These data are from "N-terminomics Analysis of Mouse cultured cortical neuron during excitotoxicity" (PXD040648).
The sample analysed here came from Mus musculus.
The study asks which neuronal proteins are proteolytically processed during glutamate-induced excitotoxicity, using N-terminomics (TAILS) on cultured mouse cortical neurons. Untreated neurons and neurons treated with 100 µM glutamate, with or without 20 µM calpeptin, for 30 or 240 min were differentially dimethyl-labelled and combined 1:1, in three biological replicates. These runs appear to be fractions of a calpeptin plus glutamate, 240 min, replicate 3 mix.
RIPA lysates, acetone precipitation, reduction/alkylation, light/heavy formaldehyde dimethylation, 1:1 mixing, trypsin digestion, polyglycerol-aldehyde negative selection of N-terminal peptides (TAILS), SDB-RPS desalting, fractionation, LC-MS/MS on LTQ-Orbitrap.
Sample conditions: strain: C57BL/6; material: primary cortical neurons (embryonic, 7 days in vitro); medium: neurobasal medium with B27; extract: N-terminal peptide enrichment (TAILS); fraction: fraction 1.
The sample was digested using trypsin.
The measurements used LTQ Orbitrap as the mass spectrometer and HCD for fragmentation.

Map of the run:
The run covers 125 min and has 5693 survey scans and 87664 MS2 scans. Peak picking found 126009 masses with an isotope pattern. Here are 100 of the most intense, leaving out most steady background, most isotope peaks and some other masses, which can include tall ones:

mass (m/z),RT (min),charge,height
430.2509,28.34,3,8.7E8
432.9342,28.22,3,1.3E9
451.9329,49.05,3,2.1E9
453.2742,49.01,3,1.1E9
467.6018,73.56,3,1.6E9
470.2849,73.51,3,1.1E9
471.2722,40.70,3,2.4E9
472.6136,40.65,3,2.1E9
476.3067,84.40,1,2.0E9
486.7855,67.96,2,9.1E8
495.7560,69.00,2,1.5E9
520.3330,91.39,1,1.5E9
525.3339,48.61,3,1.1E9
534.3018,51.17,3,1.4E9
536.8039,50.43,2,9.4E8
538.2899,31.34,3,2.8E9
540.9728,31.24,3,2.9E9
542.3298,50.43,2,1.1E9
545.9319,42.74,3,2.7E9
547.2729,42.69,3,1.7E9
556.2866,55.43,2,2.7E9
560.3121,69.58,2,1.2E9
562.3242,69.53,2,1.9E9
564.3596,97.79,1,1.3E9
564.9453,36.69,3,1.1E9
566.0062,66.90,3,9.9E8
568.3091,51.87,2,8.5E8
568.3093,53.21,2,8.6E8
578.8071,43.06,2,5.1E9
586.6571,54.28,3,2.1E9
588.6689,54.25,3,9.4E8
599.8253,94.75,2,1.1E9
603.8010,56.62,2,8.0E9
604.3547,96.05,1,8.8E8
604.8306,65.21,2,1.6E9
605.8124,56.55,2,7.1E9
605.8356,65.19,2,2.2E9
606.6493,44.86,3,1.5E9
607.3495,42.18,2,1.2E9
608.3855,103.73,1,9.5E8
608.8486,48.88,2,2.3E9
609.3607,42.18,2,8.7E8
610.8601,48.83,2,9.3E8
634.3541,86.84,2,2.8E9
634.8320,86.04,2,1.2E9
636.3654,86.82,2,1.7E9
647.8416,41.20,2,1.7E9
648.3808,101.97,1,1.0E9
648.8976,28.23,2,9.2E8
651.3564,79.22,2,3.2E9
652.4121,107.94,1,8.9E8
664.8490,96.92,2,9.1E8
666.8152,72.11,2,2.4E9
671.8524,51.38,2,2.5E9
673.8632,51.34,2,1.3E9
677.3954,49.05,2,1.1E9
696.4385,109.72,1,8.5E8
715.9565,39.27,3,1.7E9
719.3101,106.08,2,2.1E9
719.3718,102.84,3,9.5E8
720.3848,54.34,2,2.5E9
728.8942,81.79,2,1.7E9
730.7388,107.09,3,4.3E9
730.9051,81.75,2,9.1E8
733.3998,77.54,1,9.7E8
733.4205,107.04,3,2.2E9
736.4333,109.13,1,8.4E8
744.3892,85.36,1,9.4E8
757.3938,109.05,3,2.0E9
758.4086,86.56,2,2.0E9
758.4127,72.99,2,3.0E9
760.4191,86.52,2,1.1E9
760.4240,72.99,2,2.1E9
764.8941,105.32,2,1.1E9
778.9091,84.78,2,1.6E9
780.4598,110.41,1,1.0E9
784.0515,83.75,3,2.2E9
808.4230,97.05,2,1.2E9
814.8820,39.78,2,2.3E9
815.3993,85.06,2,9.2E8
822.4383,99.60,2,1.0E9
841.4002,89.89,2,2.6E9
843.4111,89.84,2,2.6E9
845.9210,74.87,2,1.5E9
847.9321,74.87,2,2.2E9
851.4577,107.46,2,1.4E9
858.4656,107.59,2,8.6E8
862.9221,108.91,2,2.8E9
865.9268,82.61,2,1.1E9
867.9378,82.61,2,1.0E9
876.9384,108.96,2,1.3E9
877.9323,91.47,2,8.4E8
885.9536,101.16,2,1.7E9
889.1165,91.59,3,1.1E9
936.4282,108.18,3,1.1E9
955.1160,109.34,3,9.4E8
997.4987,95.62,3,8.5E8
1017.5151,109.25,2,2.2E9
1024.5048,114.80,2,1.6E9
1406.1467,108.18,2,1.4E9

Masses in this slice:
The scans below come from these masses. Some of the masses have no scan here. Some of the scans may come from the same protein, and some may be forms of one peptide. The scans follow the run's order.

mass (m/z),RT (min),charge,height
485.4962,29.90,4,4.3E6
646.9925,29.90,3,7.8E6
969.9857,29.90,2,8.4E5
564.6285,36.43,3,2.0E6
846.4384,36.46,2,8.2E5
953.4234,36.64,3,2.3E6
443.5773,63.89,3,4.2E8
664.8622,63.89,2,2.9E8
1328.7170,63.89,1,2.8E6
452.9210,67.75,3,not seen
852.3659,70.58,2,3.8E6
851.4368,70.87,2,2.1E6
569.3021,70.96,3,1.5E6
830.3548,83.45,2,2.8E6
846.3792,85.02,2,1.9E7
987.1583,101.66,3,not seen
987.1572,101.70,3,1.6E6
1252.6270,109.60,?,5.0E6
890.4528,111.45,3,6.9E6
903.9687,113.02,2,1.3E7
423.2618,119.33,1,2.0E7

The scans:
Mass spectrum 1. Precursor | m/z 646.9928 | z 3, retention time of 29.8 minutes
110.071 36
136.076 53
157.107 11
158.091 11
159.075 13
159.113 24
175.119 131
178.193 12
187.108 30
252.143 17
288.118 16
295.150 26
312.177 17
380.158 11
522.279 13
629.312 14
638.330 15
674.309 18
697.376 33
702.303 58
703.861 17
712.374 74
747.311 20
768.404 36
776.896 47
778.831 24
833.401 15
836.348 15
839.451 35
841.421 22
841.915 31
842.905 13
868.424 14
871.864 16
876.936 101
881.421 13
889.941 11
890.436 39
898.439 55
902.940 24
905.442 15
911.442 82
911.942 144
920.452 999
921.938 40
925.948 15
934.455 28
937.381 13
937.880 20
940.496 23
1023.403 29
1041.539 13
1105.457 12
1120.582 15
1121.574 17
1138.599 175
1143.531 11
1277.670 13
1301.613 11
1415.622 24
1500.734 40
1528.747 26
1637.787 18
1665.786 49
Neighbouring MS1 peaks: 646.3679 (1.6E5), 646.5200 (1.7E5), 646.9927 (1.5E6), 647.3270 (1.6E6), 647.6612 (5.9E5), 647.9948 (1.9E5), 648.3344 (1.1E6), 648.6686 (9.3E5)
Peak annotations: 175.119 [y1], 312.177 [y2], 697.376 [y6], 839.451 [y8], 940.496 [y9], 1041.539 [y10], 1138.599 [y11], 712.374 [y13^2], 776.896 [y14^2], 841.421 [y15^2], 876.936 [y16^2], 920.452 [y17^2], 187.108 [b2], 157.107 [y1-H2O], 158.091 [y1-NH3], 295.150 [y2-NH3], 522.279 [y4-NH3], 1120.582 [y11-H2O], 1121.574 [y11-NH3], 1277.670 [y12-NH3], 703.861 [y13-NH3^2], 868.424 [y16-NH3^2], 911.442 [y17-H2O^2], 911.942 [y17-NH3^2], 159.113 [a2], 159.075 [int. SA], 288.118 [int. SAE], 110.071 [imm. H]
Plausible peptides: {"[Dimethyl]-ASAEEERPTTAAGTNLHR": "90%"}
Protein: Glypican-2 (Gpc2, Q8BKV1)

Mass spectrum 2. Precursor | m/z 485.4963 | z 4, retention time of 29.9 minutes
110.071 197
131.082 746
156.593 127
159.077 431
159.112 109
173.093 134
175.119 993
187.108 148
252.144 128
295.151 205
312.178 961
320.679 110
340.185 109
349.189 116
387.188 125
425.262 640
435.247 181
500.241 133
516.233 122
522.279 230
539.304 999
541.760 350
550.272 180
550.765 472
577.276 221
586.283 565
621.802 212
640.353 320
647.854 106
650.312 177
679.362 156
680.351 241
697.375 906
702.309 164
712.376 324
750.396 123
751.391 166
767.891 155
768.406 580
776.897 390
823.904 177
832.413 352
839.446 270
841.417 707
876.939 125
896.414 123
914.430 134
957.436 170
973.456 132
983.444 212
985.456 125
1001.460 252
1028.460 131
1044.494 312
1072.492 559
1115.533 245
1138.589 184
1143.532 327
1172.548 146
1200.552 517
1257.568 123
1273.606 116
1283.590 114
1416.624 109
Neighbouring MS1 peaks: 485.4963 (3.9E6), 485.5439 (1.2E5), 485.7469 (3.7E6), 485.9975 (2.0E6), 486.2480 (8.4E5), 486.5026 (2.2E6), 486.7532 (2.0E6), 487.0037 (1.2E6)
The same neutral mass as scan 1, at another charge and at about the same time. The peaks in common include scan 1's y2, y6, y8, y11, y13^2, y14^2, y15^2 and y16^2.
Peak annotations: 175.119 [y1], 312.178 [y2], 156.593 [y2^2], 425.262 [y3], 539.304 [y4], 640.353 [y5], 320.679 [y5^2], 697.375 [y6], 349.189 [y6^2], 768.406 [y7], 839.446 [y8], 1138.589 [y11], 647.854 [y12^2], 712.376 [y13^2], 776.897 [y14^2], 841.417 [y15^2], 876.939 [y16^2], 187.108 [b2], 387.188 [b4], 516.233 [b5], 500.241 [b9^2], 550.765 [b10^2], 586.283 [b11^2], 621.802 [b12^2], 650.312 [b13^2], 295.151 [y2-NH3], 522.279 [y4-NH3], 679.362 [y6-H2O], 680.351 [y6-NH3], 340.185 [y6-H2O^2], 750.396 [y7-H2O], 751.391 [y7-NH3], 767.891 [y14-H2O^2], 832.413 [y15-H2O^2], 541.760 [b10-H2O^2], 577.276 [b11-H2O^2], 159.112 [a2], 131.082 [int. SA-CO], 159.077 [int. SA], 173.093 [int. TA], 110.071 [imm. H]
Plausible peptides: {"[Dimethyl]-ASAEEERPTTAAGTNLHR": "90%"}
Protein: Glypican-2 (Gpc2, Q8BKV1)

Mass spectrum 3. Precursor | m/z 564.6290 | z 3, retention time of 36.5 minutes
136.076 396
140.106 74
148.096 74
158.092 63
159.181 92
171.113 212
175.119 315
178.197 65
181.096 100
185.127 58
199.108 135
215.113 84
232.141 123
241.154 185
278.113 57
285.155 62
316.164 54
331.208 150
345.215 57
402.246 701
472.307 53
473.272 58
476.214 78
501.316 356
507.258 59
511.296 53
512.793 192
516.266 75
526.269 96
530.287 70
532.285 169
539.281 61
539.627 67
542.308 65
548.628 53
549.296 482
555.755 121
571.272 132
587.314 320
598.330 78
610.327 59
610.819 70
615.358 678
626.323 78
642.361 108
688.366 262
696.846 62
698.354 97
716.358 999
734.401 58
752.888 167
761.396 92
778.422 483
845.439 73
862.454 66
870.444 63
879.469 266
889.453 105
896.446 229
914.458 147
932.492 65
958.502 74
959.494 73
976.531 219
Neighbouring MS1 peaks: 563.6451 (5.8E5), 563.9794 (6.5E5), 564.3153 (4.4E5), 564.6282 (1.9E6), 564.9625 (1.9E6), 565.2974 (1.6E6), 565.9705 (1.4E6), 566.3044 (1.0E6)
Peak annotations: 175.119 [y1], 232.141 [y2], 331.208 [y3], 402.246 [y4], 501.316 [y5], 615.358 [y6], 778.422 [y7], 879.469 [y8], 976.531 [y9], 345.215 [b3], 473.272 [b4], 587.314 [b6], 716.358 [b7], 914.458 [b9], 158.092 [y1-NH3], 215.113 [y2-NH3], 598.330 [y6-NH3], 761.396 [y7-NH3], 958.502 [y9-H2O], 959.494 [y9-NH3], 241.154 [b2-NH3], 285.155 [b6-H2O^2], 698.354 [b7-H2O], 896.446 [b9-H2O], 688.366 [a7], 171.113 [int. VA], 181.096 [int. PT-H2O], 199.108 [int. PT], 278.113 [int. YN], 476.214 [int. PTYN], 136.076 [imm. Y]
Plausible peptides: {"TK[Dimethyl]SQGGEPTYNVAVGR": "85%", "anything else": "15%"}
Protein: Profilin-2 (Pfn2, Q9JJV2)

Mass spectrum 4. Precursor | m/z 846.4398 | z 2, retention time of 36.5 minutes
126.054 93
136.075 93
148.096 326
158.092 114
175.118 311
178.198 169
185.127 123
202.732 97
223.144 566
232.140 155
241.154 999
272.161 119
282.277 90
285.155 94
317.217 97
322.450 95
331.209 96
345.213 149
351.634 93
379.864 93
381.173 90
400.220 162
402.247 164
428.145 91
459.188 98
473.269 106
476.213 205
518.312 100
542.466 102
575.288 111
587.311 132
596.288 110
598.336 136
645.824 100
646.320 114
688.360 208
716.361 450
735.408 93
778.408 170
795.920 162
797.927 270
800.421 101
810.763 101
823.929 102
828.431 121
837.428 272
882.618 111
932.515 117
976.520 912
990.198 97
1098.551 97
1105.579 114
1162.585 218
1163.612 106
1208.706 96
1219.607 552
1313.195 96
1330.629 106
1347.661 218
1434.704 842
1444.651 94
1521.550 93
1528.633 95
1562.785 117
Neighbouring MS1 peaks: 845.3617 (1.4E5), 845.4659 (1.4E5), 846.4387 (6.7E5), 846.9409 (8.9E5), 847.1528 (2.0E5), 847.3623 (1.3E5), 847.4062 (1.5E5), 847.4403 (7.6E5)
Same neutral mass as scan 3, at another charge and at about the same time. Recurring here: scan 3's b6, b7, y1, y2, y3, y4, y7 and y9.
Peak annotations: 175.118 [y1], 232.140 [y2], 331.209 [y3], 402.247 [y4], 778.408 [y7], 976.520 [y9], 1105.579 [y10], 1162.585 [y11], 1219.607 [y12], 1347.661 [y13], 1434.704 [y14], 795.920 [y15^2], 345.213 [b3], 473.269 [b4], 587.311 [b6], 716.361 [b7], 596.288 [b11^2], 645.824 [b12^2], 158.092 [y1-NH3], 598.336 [y6-NH3], 1330.629 [y13-NH3], 241.154 [b2-NH3], 317.217 [a3], 688.360 [a7], 837.428 [precursor-H2O^2], 285.155 [int. NVA], 476.213 [int. PTYN], 646.320 [int. PTYNVA], 136.075 [imm. Y]
Plausible peptides: {"TK[Dimethyl]SQGGEPTYNVAVGR": "90%"}
Protein: Profilin-2 (Pfn2, Q9JJV2)

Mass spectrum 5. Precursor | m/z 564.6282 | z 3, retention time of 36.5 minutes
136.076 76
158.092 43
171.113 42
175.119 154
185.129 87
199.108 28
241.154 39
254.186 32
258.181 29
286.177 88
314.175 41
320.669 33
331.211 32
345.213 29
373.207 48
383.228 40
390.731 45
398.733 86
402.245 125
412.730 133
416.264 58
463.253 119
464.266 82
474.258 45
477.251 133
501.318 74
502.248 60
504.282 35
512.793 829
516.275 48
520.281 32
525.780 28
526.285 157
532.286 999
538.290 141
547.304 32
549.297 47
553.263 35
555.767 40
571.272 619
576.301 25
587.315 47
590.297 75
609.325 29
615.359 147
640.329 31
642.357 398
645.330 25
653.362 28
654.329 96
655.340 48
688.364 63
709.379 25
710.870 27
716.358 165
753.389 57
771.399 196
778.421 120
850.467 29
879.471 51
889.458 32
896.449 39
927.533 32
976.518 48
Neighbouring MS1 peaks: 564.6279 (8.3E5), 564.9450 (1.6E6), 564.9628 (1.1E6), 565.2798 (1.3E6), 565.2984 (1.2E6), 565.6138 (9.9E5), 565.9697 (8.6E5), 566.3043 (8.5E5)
The same neutral mass as scan 4, in a different charge state and at about the same time. Recurring here: scan 4's b3, b6, b7, y1, y3, y4, y7 and y9.
Peak annotations: 175.119 [y1], 331.211 [y3], 402.245 [y4], 501.318 [y5], 615.359 [y6], 778.421 [y7], 879.471 [y8], 976.518 [y9], 258.181 [b2], 345.213 [b3], 587.315 [b6], 716.358 [b7], 158.092 [y1-NH3], 241.154 [b2-NH3], 896.449 [b9-H2O], 688.364 [a7], 136.076 [imm. Y]
Plausible peptides: {"TK[Dimethyl]SQGGEPTYNVAVGR": "90%"}
Protein: Profilin-2 (Pfn2, Q9JJV2)

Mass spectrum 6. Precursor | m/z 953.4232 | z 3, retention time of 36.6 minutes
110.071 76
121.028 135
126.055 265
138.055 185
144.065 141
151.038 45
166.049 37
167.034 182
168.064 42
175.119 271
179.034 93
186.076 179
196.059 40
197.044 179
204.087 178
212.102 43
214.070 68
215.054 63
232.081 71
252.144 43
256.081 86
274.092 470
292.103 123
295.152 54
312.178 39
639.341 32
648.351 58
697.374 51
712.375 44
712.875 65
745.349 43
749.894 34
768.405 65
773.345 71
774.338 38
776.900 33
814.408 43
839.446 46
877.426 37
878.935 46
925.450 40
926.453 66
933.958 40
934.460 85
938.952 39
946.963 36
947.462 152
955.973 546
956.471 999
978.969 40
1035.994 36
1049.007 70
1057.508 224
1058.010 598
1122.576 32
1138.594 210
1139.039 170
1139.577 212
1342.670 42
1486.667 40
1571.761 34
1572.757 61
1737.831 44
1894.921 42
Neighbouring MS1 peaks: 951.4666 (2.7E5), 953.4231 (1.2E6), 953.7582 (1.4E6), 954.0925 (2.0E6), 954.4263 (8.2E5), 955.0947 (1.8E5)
Peak annotations: 175.119 [y1], 312.178 [y2], 697.374 [y6], 768.405 [y7], 839.446 [y8], 1138.594 [y11], 712.375 [y13^2], 776.900 [y14^2], 773.345 [b7], 1486.667 [b15], 295.152 [y2-NH3], 639.341 [y12-NH3^2], 212.102 [b3-H2O], 745.349 [a7], 138.055 [oxonium HexNAc fragment], 144.065 [oxonium HexNAc fragment], 168.064 [oxonium HexNAc-2H2O], 186.076 [oxonium HexNAc-H2O], 204.087 [oxonium HexNAc], 274.092 [oxonium NeuAc-H2O], 292.103 [oxonium NeuAc], 955.973 [Y0^2], 1057.508 [Y1^2], 110.071 [imm. H], 712.875 [y13^2+i], 956.471 [Y0^2+i]
Plausible peptides: {"ASAEEERPTTAAGTNLHR plus O-linked sugar of composition HexNAc1Hex1NeuAc2 (+947.323 Da), site not determined": "90%"}
Protein: Glypican-2 (Gpc2, Q8BKV1)

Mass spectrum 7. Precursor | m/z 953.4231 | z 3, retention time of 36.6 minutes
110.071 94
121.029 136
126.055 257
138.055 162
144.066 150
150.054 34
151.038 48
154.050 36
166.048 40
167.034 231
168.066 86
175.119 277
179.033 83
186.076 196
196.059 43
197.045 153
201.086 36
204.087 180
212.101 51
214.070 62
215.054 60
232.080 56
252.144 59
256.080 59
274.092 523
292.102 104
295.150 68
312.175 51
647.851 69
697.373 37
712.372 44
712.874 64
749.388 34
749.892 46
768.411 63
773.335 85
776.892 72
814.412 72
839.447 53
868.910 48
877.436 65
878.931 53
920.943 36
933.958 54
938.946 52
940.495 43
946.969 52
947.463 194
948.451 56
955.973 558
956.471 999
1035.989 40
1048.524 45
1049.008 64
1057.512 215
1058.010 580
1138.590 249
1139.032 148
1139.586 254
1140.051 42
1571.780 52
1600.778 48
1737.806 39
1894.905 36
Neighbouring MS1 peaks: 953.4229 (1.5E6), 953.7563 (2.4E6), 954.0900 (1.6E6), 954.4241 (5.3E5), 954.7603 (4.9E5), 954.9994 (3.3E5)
Peak annotations: 175.119 [y1], 312.175 [y2], 697.373 [y6], 768.411 [y7], 839.447 [y8], 940.495 [y9], 1138.590 [y11], 647.851 [y12^2], 712.372 [y13^2], 776.892 [y14^2], 773.335 [b7], 868.910 [b17^2], 295.150 [y2-NH3], 212.101 [b3-H2O], 138.055 [oxonium HexNAc fragment], 144.066 [oxonium HexNAc fragment], 168.066 [oxonium HexNAc-2H2O], 186.076 [oxonium HexNAc-H2O], 204.087 [oxonium HexNAc], 274.092 [oxonium NeuAc-H2O], 292.102 [oxonium NeuAc], 955.973 [Y0^2], 1057.512 [Y1^2], 201.086 [int. AE], 110.071 [imm. H], 712.874 [y13^2+i], 956.471 [Y0^2+i], 1139.586 [y11+i]
Plausible peptides: {"ASAEEERPTTAAGTNLHR plus O-linked sugar of composition HexNAc1Hex1NeuAc2 (+947.323 Da), site not determined": "90%"}
Protein: Glypican-2 (Gpc2, Q8BKV1)

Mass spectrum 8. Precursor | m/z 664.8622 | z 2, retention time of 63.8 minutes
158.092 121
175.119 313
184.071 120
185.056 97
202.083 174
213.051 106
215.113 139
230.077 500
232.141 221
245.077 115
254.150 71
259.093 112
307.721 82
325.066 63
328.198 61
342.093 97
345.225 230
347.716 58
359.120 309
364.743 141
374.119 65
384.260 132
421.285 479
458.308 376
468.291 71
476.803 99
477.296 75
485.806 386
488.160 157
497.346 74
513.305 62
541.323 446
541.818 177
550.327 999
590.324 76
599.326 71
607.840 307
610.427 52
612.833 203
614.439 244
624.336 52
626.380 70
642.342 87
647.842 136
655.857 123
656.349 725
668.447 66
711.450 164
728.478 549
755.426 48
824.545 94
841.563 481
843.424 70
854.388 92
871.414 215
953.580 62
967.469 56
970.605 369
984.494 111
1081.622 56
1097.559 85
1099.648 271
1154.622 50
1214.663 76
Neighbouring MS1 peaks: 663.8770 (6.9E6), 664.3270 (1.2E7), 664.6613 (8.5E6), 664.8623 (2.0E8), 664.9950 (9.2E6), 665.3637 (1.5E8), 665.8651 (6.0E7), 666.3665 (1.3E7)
Peak annotations: 175.119 [y1], 232.141 [y2], 345.225 [y3], 458.308 [y4], 614.439 [y5], 307.721 [y5^2], 728.478 [y6], 364.743 [y6^2], 841.563 [y7], 421.285 [y7^2], 970.605 [y8], 485.806 [y8^2], 1099.648 [y9], 550.327 [y9^2], 1214.663 [y10], 607.840 [y10^2], 230.077 [b2], 359.120 [b3], 488.160 [b4], 871.414 [b7], 984.494 [b8], 158.092 [y1-NH3], 215.113 [y2-NH3], 328.198 [y3-NH3], 711.450 [y6-NH3], 953.580 [y8-NH3], 476.803 [y8-H2O^2], 477.296 [y8-NH3^2], 541.323 [y9-H2O^2], 541.818 [y9-NH3^2], 599.326 [y10-NH3^2], 213.051 [b2-NH3], 342.093 [b3-NH3], 854.388 [b7-NH3], 967.469 [b8-NH3], 202.083 [a2], 843.424 [a7], 655.857 [precursor-H2O^2], 656.349 [precursor-NH3^2], 245.077 [int. DE], 259.093 [int. EE], 374.119 [int. DEE], 384.260 [int. LNK[Dimethyl]], 497.346 [int. LNK[Dimethyl]L], 513.305 [int. ELNK[Dimethyl]]
Plausible peptides: {"NDEELNK[Dimethyl]LLGR": "90%"}
Protein: Histone H2A type 1-B (H2ac4, C0HKE1) (or a close relative)

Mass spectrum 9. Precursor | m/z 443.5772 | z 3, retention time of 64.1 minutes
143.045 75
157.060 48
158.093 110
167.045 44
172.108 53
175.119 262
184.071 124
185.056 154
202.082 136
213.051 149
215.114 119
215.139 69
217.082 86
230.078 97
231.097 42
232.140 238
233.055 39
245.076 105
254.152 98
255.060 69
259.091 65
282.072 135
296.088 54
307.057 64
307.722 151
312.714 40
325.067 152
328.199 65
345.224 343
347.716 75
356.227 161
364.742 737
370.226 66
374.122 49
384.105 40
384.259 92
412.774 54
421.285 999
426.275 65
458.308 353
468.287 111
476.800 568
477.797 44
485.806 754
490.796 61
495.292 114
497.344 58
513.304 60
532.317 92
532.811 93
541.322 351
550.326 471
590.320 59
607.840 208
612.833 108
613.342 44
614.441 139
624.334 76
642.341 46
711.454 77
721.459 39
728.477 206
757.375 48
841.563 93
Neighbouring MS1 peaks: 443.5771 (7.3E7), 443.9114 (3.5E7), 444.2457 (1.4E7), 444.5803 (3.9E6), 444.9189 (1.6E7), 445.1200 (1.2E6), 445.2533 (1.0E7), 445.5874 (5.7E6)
Same neutral mass as scan 8, in a different charge state and at about the same time. Shared peaks include that scan's y5^2, y6, y6^2, y7, y7^2, y8^2, y9^2 and y10^2.
Peak annotations: 175.119 [y1], 232.140 [y2], 345.224 [y3], 458.308 [y4], 307.722 [y5^2], 728.477 [y6], 364.742 [y6^2], 841.563 [y7], 421.285 [y7^2], 485.806 [y8^2], 550.326 [y9^2], 607.840 [y10^2], 230.078 [b2], 158.093 [y1-NH3], 215.114 [y2-NH3], 328.199 [y3-NH3], 711.454 [y6-NH3], 356.227 [y6-NH3^2], 412.774 [y7-NH3^2], 476.800 [y8-H2O^2], 541.322 [y9-H2O^2], 213.051 [b2-NH3], 202.082 [a2], 217.082 [int. DE-CO], 231.097 [int. EE-CO], 245.076 [int. DE], 259.091 [int. EE], 374.122 [int. DEE], 384.259 [int. LNK[Dimethyl]], 497.344 [int. LNK[Dimethyl]L], 513.304 [int. ELNK[Dimethyl]]
Plausible peptides: {"NDEELNK[Dimethyl]LLGR": "90%"}
Protein: Histone H2A type 1-B (H2ac4, C0HKE1) (or a close relative)

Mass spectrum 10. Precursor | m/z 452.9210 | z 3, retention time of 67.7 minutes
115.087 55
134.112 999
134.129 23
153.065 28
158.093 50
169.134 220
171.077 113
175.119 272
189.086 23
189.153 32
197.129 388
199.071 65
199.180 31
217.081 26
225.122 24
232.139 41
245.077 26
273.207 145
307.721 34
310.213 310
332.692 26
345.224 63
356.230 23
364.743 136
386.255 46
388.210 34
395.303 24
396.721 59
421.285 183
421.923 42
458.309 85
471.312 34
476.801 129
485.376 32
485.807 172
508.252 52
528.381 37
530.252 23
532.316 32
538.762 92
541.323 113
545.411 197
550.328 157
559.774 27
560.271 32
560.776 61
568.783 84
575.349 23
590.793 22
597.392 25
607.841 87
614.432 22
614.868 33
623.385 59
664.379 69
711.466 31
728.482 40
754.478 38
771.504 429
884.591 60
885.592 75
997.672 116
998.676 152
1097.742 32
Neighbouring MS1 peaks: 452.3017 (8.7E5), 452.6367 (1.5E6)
Compared with scan 8, the neutral mass is about 28.03 Da heavier. Shared peaks include that scan's y5, y5^2, y6, y6^2, y7^2, y8^2, y9^2 and y10^2.
Peak annotations: 175.119 [y1], 232.139 [y2], 345.224 [y3], 458.309 [y4], 614.432 [y5], 307.721 [y5^2], 728.482 [y6], 364.743 [y6^2], 421.285 [y7^2], 485.807 [y8^2], 550.328 [y9^2], 607.841 [y10^2], 158.093 [y1-NH3], 356.230 [y6-NH3^2], 476.801 [y8-H2O^2], 541.323 [y9-H2O^2], 115.087 [a1]
Plausible peptides: {"[Dimethyl]-NDEELNK[Dimethyl]LLGR": "90%"}
Protein: Histone H2A type 1-B (H2ac4, C0HKE1) (or a close relative)

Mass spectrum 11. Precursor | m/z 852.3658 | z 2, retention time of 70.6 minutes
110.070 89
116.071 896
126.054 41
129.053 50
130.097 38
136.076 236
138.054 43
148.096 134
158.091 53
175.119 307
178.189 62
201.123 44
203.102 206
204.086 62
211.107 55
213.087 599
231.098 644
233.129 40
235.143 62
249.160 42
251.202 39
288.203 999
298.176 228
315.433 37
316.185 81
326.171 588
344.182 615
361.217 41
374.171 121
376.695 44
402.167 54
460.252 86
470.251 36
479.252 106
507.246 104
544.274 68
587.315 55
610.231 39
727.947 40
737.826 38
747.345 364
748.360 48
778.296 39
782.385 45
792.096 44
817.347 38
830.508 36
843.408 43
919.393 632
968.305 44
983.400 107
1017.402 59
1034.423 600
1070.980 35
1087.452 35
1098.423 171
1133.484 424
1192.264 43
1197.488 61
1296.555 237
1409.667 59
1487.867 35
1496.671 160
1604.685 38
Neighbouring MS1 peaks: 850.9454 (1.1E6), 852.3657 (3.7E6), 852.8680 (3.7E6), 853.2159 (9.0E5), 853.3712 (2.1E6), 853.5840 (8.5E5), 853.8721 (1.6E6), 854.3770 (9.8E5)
Peak annotations: 175.119 [y1], 288.203 [y2], 983.400 [y8], 1098.423 [y9], 1197.488 [y10], 231.098 [b2], 344.182 [b3], 507.246 [b4], 158.091 [y1-NH3], 587.315 [y5-CH4SO], 747.345 [y6-CH4SO], 919.393 [y8-CH4SO], 1034.423 [y9-CH4SO], 1133.484 [y10-CH4SO], 1296.555 [y11-CH4SO], 1496.671 [y13-CH4SO], 213.087 [b2-H2O], 326.171 [b3-H2O], 116.071 [a1], 203.102 [a2], 316.185 [a3], 479.252 [a4], 201.123 [int. SL], 136.076 [imm. Y]
Plausible peptides: {"[Dimethyl]-DSLYVDGDC[Carbamidomethyl]TM[Oxidation]DIR": "90%"}
Protein: Profilin-2 (Pfn2, Q9JJV2)

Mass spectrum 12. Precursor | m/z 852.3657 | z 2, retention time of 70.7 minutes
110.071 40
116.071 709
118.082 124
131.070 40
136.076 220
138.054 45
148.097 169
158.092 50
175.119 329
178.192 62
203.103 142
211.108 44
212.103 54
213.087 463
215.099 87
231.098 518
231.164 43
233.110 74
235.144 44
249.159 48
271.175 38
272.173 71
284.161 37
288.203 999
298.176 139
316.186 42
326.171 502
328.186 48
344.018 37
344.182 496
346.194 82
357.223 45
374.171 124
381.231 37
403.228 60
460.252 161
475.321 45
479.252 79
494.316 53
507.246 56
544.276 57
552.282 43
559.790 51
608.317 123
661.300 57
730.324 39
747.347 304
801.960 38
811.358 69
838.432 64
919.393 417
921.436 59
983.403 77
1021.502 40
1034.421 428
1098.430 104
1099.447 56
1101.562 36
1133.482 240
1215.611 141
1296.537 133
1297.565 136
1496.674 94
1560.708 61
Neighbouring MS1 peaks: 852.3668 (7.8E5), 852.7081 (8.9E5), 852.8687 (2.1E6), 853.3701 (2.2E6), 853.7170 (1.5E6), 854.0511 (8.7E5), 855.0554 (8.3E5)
Same precursor as scan 11 and at about the same time. Recurring here: that scan's b2, b3, b4, y1, y2 and y9.
Peak annotations: 175.119 [y1], 288.203 [y2], 403.228 [y3], 1098.430 [y9], 231.098 [b2], 344.182 [b3], 507.246 [b4], 158.092 [y1-NH3], 271.175 [y2-NH3], 747.347 [y6-CH4SO], 919.393 [y8-CH4SO], 1034.421 [y9-CH4SO], 1496.674 [y13-CH4SO], 213.087 [b2-H2O], 326.171 [b3-H2O], 116.071 [a1], 203.103 [a2], 316.186 [a3], 479.252 [a4], 136.076 [imm. Y]
Plausible peptides: {"[Dimethyl]-DSLYVDGDC[Carbamidomethyl]TM[Oxidation]DIR": "90%"}
Protein: Profilin-2 (Pfn2, Q9JJV2)

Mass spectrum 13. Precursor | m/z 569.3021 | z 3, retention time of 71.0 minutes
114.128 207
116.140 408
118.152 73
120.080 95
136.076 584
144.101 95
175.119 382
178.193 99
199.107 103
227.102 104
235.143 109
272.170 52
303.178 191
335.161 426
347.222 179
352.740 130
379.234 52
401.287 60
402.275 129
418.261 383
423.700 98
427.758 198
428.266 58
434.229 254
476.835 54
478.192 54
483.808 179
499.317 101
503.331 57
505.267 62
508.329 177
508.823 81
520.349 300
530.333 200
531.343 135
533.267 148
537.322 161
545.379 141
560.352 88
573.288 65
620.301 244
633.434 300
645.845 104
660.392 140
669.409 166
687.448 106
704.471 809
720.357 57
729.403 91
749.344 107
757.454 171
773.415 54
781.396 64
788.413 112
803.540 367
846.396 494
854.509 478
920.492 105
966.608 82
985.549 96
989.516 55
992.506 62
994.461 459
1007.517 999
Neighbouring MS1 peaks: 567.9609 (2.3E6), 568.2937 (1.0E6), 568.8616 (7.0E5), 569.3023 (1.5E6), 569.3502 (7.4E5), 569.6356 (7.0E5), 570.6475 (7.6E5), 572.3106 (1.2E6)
Peak annotations: 175.119 [y1], 533.267 [y5], 620.301 [y6], 749.344 [y7], 846.396 [y8], 423.700 [y8^2], 347.222 [b4], 418.261 [b5], 531.343 [b6], 660.392 [b7], 729.403 [b8-H2O]
Plausible peptides: {"[Dimethyl:2H(4)]-GVSAALESLPESPSSSR": "90%"}
Protein: Isoform 2 of Protein HEG homolog 1 (Heg1, E9Q7X6-2) (or a close relative)

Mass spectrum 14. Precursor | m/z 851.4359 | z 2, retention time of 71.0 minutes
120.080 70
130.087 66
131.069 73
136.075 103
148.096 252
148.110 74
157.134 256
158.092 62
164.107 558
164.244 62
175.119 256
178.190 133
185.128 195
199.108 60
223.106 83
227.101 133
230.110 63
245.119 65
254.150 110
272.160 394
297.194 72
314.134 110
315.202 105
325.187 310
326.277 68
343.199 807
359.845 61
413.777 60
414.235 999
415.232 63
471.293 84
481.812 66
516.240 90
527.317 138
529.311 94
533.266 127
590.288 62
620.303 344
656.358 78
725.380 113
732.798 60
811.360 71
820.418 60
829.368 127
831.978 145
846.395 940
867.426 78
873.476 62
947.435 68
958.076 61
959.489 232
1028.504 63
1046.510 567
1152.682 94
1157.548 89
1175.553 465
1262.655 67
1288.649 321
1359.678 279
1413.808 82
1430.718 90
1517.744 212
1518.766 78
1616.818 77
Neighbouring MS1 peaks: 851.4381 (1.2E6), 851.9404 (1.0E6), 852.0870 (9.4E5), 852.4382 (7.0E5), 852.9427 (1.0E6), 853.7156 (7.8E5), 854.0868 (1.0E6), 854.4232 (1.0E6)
Compared with scan 13, the neutral mass is about 4.03 Da lighter. Shared peaks include scan 13's y1, y5, y6 and y8. Moved by the same mass: scan 13's b4 to 343.199, b5 to 414.235, b6 to 527.317, b7 to 656.358.
Peak annotations: 175.119 [y1], 533.266 [y5], 620.303 [y6], 846.395 [y8], 959.489 [y9], 1046.510 [y10], 1175.553 [y11], 1288.649 [y12], 1359.678 [y13], 1430.718 [y14], 1517.744 [y15], 1616.818 [y16], 185.128 [b2], 272.160 [b3], 343.199 [b4], 414.235 [b5], 527.317 [b6], 656.358 [b7], 158.092 [y1-NH3], 516.240 [y5-NH3], 829.368 [y8-NH3], 1028.504 [y10-H2O], 1157.548 [y11-H2O], 254.150 [b3-H2O], 325.187 [b4-H2O], 725.380 [b8-H2O], 157.134 [a2], 315.202 [a4], 199.108 [int. PE-CO], 227.101 [int. PE], 314.134 [int. PES]
Plausible peptides: {"[Dimethyl]-GVSAALESLPESPSSSR": "90%"}
Protein: Isoform 2 of Protein HEG homolog 1 (Heg1, E9Q7X6-2) (or a close relative)

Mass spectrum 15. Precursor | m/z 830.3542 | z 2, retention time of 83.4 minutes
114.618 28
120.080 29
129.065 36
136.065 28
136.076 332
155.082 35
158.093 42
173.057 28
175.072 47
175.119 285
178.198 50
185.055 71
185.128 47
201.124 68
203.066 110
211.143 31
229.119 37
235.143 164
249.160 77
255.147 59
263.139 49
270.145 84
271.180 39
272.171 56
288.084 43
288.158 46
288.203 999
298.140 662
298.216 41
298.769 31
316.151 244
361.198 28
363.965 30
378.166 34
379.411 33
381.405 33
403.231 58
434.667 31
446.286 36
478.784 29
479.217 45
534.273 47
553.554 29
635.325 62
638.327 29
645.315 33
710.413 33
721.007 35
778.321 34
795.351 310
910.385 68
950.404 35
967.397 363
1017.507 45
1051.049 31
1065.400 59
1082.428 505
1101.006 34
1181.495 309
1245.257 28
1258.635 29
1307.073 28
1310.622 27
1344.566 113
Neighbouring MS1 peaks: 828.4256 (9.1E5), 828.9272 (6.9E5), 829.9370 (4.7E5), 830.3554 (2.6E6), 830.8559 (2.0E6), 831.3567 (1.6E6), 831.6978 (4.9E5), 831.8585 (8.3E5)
Compared with scan 12, the neutral mass is about 44.02 Da lighter. The peaks in common include that scan's y1, y2 and y3.
Peak annotations: 175.119 [y1], 288.203 [y2], 403.231 [y3], 534.273 [y4], 635.325 [y5], 795.351 [y6], 910.385 [y7], 967.397 [y8], 1082.428 [y9], 1181.495 [y10], 1344.566 [y11], 203.066 [b2], 316.151 [b3], 479.217 [b4], 158.093 [y1-NH3], 271.180 [y2-NH3], 778.321 [y6-NH3], 1065.400 [y9-NH3], 185.055 [b2-H2O], 298.140 [b3-H2O], 175.072 [a2], 288.158 [a3], 173.057 [int. DG], 201.124 [int. SL], 229.119 [int. DI], 235.143 [int. YV-CO], 263.139 [int. YV], 288.084 [int. DGD], 378.166 [int. YVD], 136.076 [imm. Y]
Plausible peptides: {"DSLYVDGDC[Carbamidomethyl]TMDIR": "99%"}
Protein: Profilin-2 (Pfn2, Q9JJV2)

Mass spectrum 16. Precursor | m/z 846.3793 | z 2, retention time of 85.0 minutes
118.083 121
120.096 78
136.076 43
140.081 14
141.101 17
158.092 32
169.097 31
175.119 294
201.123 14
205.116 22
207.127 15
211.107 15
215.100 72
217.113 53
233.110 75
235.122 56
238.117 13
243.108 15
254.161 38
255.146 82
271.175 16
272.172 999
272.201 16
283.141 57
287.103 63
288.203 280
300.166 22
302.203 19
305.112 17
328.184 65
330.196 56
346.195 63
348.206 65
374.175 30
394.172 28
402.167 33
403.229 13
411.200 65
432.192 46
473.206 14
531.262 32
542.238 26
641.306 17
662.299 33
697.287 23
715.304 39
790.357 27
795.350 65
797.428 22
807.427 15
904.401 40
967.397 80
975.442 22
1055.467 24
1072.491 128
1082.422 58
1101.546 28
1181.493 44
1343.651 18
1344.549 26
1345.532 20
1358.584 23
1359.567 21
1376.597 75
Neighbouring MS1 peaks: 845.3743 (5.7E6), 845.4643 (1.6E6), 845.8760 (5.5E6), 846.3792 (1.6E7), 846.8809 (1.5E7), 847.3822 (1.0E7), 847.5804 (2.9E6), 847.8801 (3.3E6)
Compared with scan 15, the neutral mass is about 32.05 Da heavier. Recurring here: that scan's y1, y2, y3, y6, y8, y9, y10 and y11. Moved by the same mass: scan 15's b2 to 235.122, b3 to 348.206.
Peak annotations: 175.119 [y1], 288.203 [y2], 403.229 [y3], 795.350 [y6], 967.397 [y8], 1082.422 [y9], 1181.493 [y10], 1344.549 [y11], 235.122 [b2], 348.206 [b3], 158.092 [y1-NH3], 271.175 [y2-NH3], 217.113 [b2-H2O], 330.196 [b3-H2O], 120.096 [a1], 207.127 [a2], 136.076 [imm. Y]
Plausible peptides: {"[Dimethyl:2H(4)]-DSLYVDGDC[Carbamidomethyl]TMDIR": "90%"}
Protein: Profilin-2 (Pfn2, Q9JJV2)

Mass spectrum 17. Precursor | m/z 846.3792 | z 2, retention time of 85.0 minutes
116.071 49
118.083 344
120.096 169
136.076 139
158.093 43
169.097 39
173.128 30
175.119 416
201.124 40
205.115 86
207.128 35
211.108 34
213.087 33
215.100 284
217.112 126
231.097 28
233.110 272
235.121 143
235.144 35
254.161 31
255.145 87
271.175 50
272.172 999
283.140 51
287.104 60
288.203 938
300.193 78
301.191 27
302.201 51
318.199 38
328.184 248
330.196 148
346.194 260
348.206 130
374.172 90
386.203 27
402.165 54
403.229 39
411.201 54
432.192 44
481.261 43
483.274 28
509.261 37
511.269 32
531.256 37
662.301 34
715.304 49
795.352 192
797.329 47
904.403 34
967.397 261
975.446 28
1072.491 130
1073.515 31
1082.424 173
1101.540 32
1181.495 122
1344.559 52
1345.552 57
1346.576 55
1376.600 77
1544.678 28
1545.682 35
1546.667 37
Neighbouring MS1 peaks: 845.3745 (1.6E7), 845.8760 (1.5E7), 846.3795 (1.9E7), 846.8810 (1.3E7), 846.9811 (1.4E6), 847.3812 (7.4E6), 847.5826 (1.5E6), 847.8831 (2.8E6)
Same precursor as scan 16 and at about the same time. Recurring here: that scan's y1, y2, y3, y6, y8, y9, y10 and y11.
Peak annotations: 175.119 [y1], 288.203 [y2], 403.229 [y3], 795.352 [y6], 967.397 [y8], 1082.424 [y9], 1181.495 [y10], 1344.559 [y11], 1544.678 [y13], 235.121 [b2], 348.206 [b3], 511.269 [b4], 158.093 [y1-NH3], 271.175 [y2-NH3], 386.203 [y3-NH3], 217.112 [b2-H2O], 330.196 [b3-H2O], 120.096 [a1], 207.128 [a2], 483.274 [a4], 173.128 [int. SL-CO], 201.124 [int. SL], 136.076 [imm. Y], 1345.552 [y11+i], 1545.682 [y13+i]
Plausible peptides: {"[Dimethyl:2H(4)]-DSLYVDGDC[Carbamidomethyl]TMDIR": "90%"}
Protein: Profilin-2 (Pfn2, Q9JJV2)

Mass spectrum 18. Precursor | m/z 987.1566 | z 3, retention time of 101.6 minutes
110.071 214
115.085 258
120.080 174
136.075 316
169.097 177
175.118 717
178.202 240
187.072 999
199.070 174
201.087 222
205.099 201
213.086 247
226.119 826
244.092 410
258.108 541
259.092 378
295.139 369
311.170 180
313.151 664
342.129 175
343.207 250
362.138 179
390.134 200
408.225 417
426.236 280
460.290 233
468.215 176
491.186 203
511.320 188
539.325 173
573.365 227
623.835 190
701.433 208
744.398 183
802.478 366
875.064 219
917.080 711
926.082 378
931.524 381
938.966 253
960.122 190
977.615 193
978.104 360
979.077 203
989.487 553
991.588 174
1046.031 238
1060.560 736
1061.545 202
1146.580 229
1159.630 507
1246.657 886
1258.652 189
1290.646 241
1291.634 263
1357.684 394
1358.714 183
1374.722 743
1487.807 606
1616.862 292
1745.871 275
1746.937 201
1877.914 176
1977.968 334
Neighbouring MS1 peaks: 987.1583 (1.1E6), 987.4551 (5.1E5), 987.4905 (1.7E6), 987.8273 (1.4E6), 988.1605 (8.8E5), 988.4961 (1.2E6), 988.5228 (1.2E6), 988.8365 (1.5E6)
Peak annotations: 175.118 [y1], 460.290 [y3], 573.365 [y4], 701.433 [y5], 802.478 [y6], 931.524 [y7], 1060.560 [y8], 1159.630 [y9], 1246.657 [y10], 623.835 [y10^2], 1374.722 [y11], 1487.807 [y12], 744.398 [y12^2], 1616.862 [y13], 1745.871 [y14], 938.966 [y15^2], 1977.968 [y16], 989.487 [y16^2], 1046.031 [y17^2], 1258.652 [y21^2], 1358.714 [y23^2], 187.072 [b2], 244.092 [b3], 1357.684 [y11-NH3], 169.097 [int. AP], 201.087 [int. EA], 226.119 [int. PQ], 258.108 [int. GEA], 259.092 [int. EE], 295.139 [int. PQS-H2O], 313.151 [int. PQS], 362.138 [int. TME], 390.134 [int. MEE], 426.236 [int. PQSL]
Plausible peptides: {"GEGEAPQSLLTMEEIQSVEETQIK[Dimethyl]ER": "90%"}
Protein: Beta-adrenergic receptor kinase 1 (Grk2, Q99MK8)

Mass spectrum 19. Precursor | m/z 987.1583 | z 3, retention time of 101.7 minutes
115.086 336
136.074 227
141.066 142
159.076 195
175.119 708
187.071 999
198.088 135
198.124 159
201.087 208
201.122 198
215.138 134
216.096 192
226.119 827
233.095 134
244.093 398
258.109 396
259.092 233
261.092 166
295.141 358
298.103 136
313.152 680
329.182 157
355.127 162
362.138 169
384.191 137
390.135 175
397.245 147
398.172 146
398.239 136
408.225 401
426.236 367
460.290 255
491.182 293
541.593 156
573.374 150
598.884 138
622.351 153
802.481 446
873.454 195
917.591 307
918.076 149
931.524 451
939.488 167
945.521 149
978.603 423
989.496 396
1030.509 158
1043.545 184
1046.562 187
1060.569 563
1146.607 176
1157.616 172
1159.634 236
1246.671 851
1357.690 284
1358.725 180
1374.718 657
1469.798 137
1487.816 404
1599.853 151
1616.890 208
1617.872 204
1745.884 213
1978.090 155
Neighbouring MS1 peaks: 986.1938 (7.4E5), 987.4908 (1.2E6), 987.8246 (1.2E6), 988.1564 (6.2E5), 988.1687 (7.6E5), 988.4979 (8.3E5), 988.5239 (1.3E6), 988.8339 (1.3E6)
Same precursor as scan 18 and at about the same time. The peaks in common include that scan's y7, y8, y9, y10, y11, y12, y14 and y16^2.
Peak annotations: 175.119 [y1], 460.290 [y3], 573.374 [y4], 802.481 [y6], 931.524 [y7], 1060.569 [y8], 1159.634 [y9], 1246.671 [y10], 1374.718 [y11], 1487.816 [y12], 1745.884 [y14], 873.454 [y14^2], 989.496 [y16^2], 187.071 [b2], 244.093 [b3], 1043.545 [y8-NH3], 1357.690 [y11-NH3], 1469.798 [y12-H2O], 355.127 [b4-H2O], 159.076 [a2], 216.096 [a3], 198.124 [int. PQ-CO], 201.087 [int. EA], 201.122 [int. SL], 215.138 [int. LT], 226.119 [int. PQ], 233.095 [int. TM], 258.109 [int. GEA], 259.092 [int. EE], 261.092 [int. ME], 295.141 [int. PQS-H2O], 313.152 [int. PQS], 329.182 [int. QSL], 362.138 [int. TME], 384.191 [int. APQS], 390.135 [int. MEE], 426.236 [int. PQSL], 491.182 [int. TMEE]
Plausible peptides: {"GEGEAPQSLLTMEEIQSVEETQIK[Dimethyl]ER": "90%"}
Protein: Beta-adrenergic receptor kinase 1 (Grk2, Q99MK8)

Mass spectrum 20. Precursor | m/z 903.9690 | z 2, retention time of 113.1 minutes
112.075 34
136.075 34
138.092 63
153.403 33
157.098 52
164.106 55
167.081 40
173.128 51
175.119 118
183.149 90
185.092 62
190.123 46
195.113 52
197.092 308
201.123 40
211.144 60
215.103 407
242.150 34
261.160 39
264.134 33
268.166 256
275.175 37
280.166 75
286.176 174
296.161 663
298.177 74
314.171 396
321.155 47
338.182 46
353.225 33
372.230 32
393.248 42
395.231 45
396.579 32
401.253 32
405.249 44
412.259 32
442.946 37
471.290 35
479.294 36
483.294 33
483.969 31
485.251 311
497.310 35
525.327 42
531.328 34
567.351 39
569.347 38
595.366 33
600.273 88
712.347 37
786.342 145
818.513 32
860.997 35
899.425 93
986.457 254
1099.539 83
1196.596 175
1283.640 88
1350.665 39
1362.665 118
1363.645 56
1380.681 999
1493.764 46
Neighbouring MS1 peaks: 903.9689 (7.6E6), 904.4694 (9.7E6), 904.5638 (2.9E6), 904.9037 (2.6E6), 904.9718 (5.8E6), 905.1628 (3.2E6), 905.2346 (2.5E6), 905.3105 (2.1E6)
Peak annotations: 175.119 [y1], 338.182 [y2], 485.251 [y3], 600.273 [y4], 786.342 [y6], 899.425 [y7], 986.457 [y8], 1099.539 [y9], 1196.596 [y10], 1380.681 [y12], 1493.764 [y13], 215.103 [b2], 314.171 [b3], 321.155 [y2-NH3], 1362.665 [y12-H2O], 1363.645 [y12-NH3], 197.092 [b2-H2O], 296.161 [b3-H2O], 286.176 [a3], 157.098 [int. PS-CO], 167.081 [int. PS-H2O], 173.128 [int. TV-CO], 183.149 [int. IP-CO], 185.092 [int. PS], 201.123 [int. TV], 211.144 [int. IP], 280.166 [int. IPS-H2O], 298.177 [int. IPS], 395.231 [int. IPSP], 136.075 [imm. Y]
Plausible peptides: {"[Acetyl]-ATVIPSPLSLGEDFYR": "99%"}
Protein: Zinc finger protein neuro-d4 (Dpf1, Q9QX66)

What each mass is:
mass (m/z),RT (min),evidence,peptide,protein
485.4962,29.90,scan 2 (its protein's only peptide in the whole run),[Dimethyl]-ASAEEERPTTAAGTNLHR,Gpc2 (rests on one peptide)
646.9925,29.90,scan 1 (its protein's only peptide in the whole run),[Dimethyl]-ASAEEERPTTAAGTNLHR,Gpc2 (rests on one peptide)
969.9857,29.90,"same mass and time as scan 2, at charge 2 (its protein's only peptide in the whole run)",[Dimethyl]-ASAEEERPTTAAGTNLHR,Gpc2 (rests on one peptide)
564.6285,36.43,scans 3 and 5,TK[Dimethyl]SQGGEPTYNVAVGR,Pfn2
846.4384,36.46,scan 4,TK[Dimethyl]SQGGEPTYNVAVGR,Pfn2
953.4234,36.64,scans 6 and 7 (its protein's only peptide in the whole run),ASAEEERPTTAAGTNLHR with O-linked sugar of composition HexNAc1Hex1NeuAc2 (+947.323 Da) (unlocalised),Gpc2 (rests on one peptide)
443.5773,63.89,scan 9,NDEELNK[Dimethyl]LLGR,H2ac4 (or a close relative)
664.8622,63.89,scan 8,NDEELNK[Dimethyl]LLGR,H2ac4 (or a close relative)
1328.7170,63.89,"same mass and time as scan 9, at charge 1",NDEELNK[Dimethyl]LLGR,H2ac4 (or a close relative)
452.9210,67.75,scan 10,[Dimethyl]-NDEELNK[Dimethyl]LLGR,H2ac4 (or a close relative)
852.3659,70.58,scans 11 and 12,[Dimethyl]-DSLYVDGDC[Carbamidomethyl]TM[Oxidation]DIR,Pfn2
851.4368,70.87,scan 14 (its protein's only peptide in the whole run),[Dimethyl]-GVSAALESLPESPSSSR,Heg1 (or a close relative) (rests on one peptide)
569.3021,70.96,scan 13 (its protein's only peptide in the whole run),[Dimethyl:2H(4)]-GVSAALESLPESPSSSR,Heg1 (or a close relative) (rests on one peptide)
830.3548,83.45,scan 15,DSLYVDGDC[Carbamidomethyl]TMDIR,Pfn2
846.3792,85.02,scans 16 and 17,[Dimethyl:2H(4)]-DSLYVDGDC[Carbamidomethyl]TMDIR,Pfn2
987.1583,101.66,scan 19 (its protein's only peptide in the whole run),GEGEAPQSLLTMEEIQSVEETQIK[Dimethyl]ER,Grk2 (rests on one peptide)
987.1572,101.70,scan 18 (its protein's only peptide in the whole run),GEGEAPQSLLTMEEIQSVEETQIK[Dimethyl]ER,Grk2 (rests on one peptide)
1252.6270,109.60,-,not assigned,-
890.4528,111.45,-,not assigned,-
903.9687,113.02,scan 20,[Acetyl]-ATVIPSPLSLGEDFYR,Dpf1
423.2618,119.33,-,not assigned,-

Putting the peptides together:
- Scans 3, 4, 5, 11, 12, 15, 16 and 17: 2 peptides of Profilin-2 (Pfn2, Q9JJV2). These scans cover residues 76-105 of its 140 residues.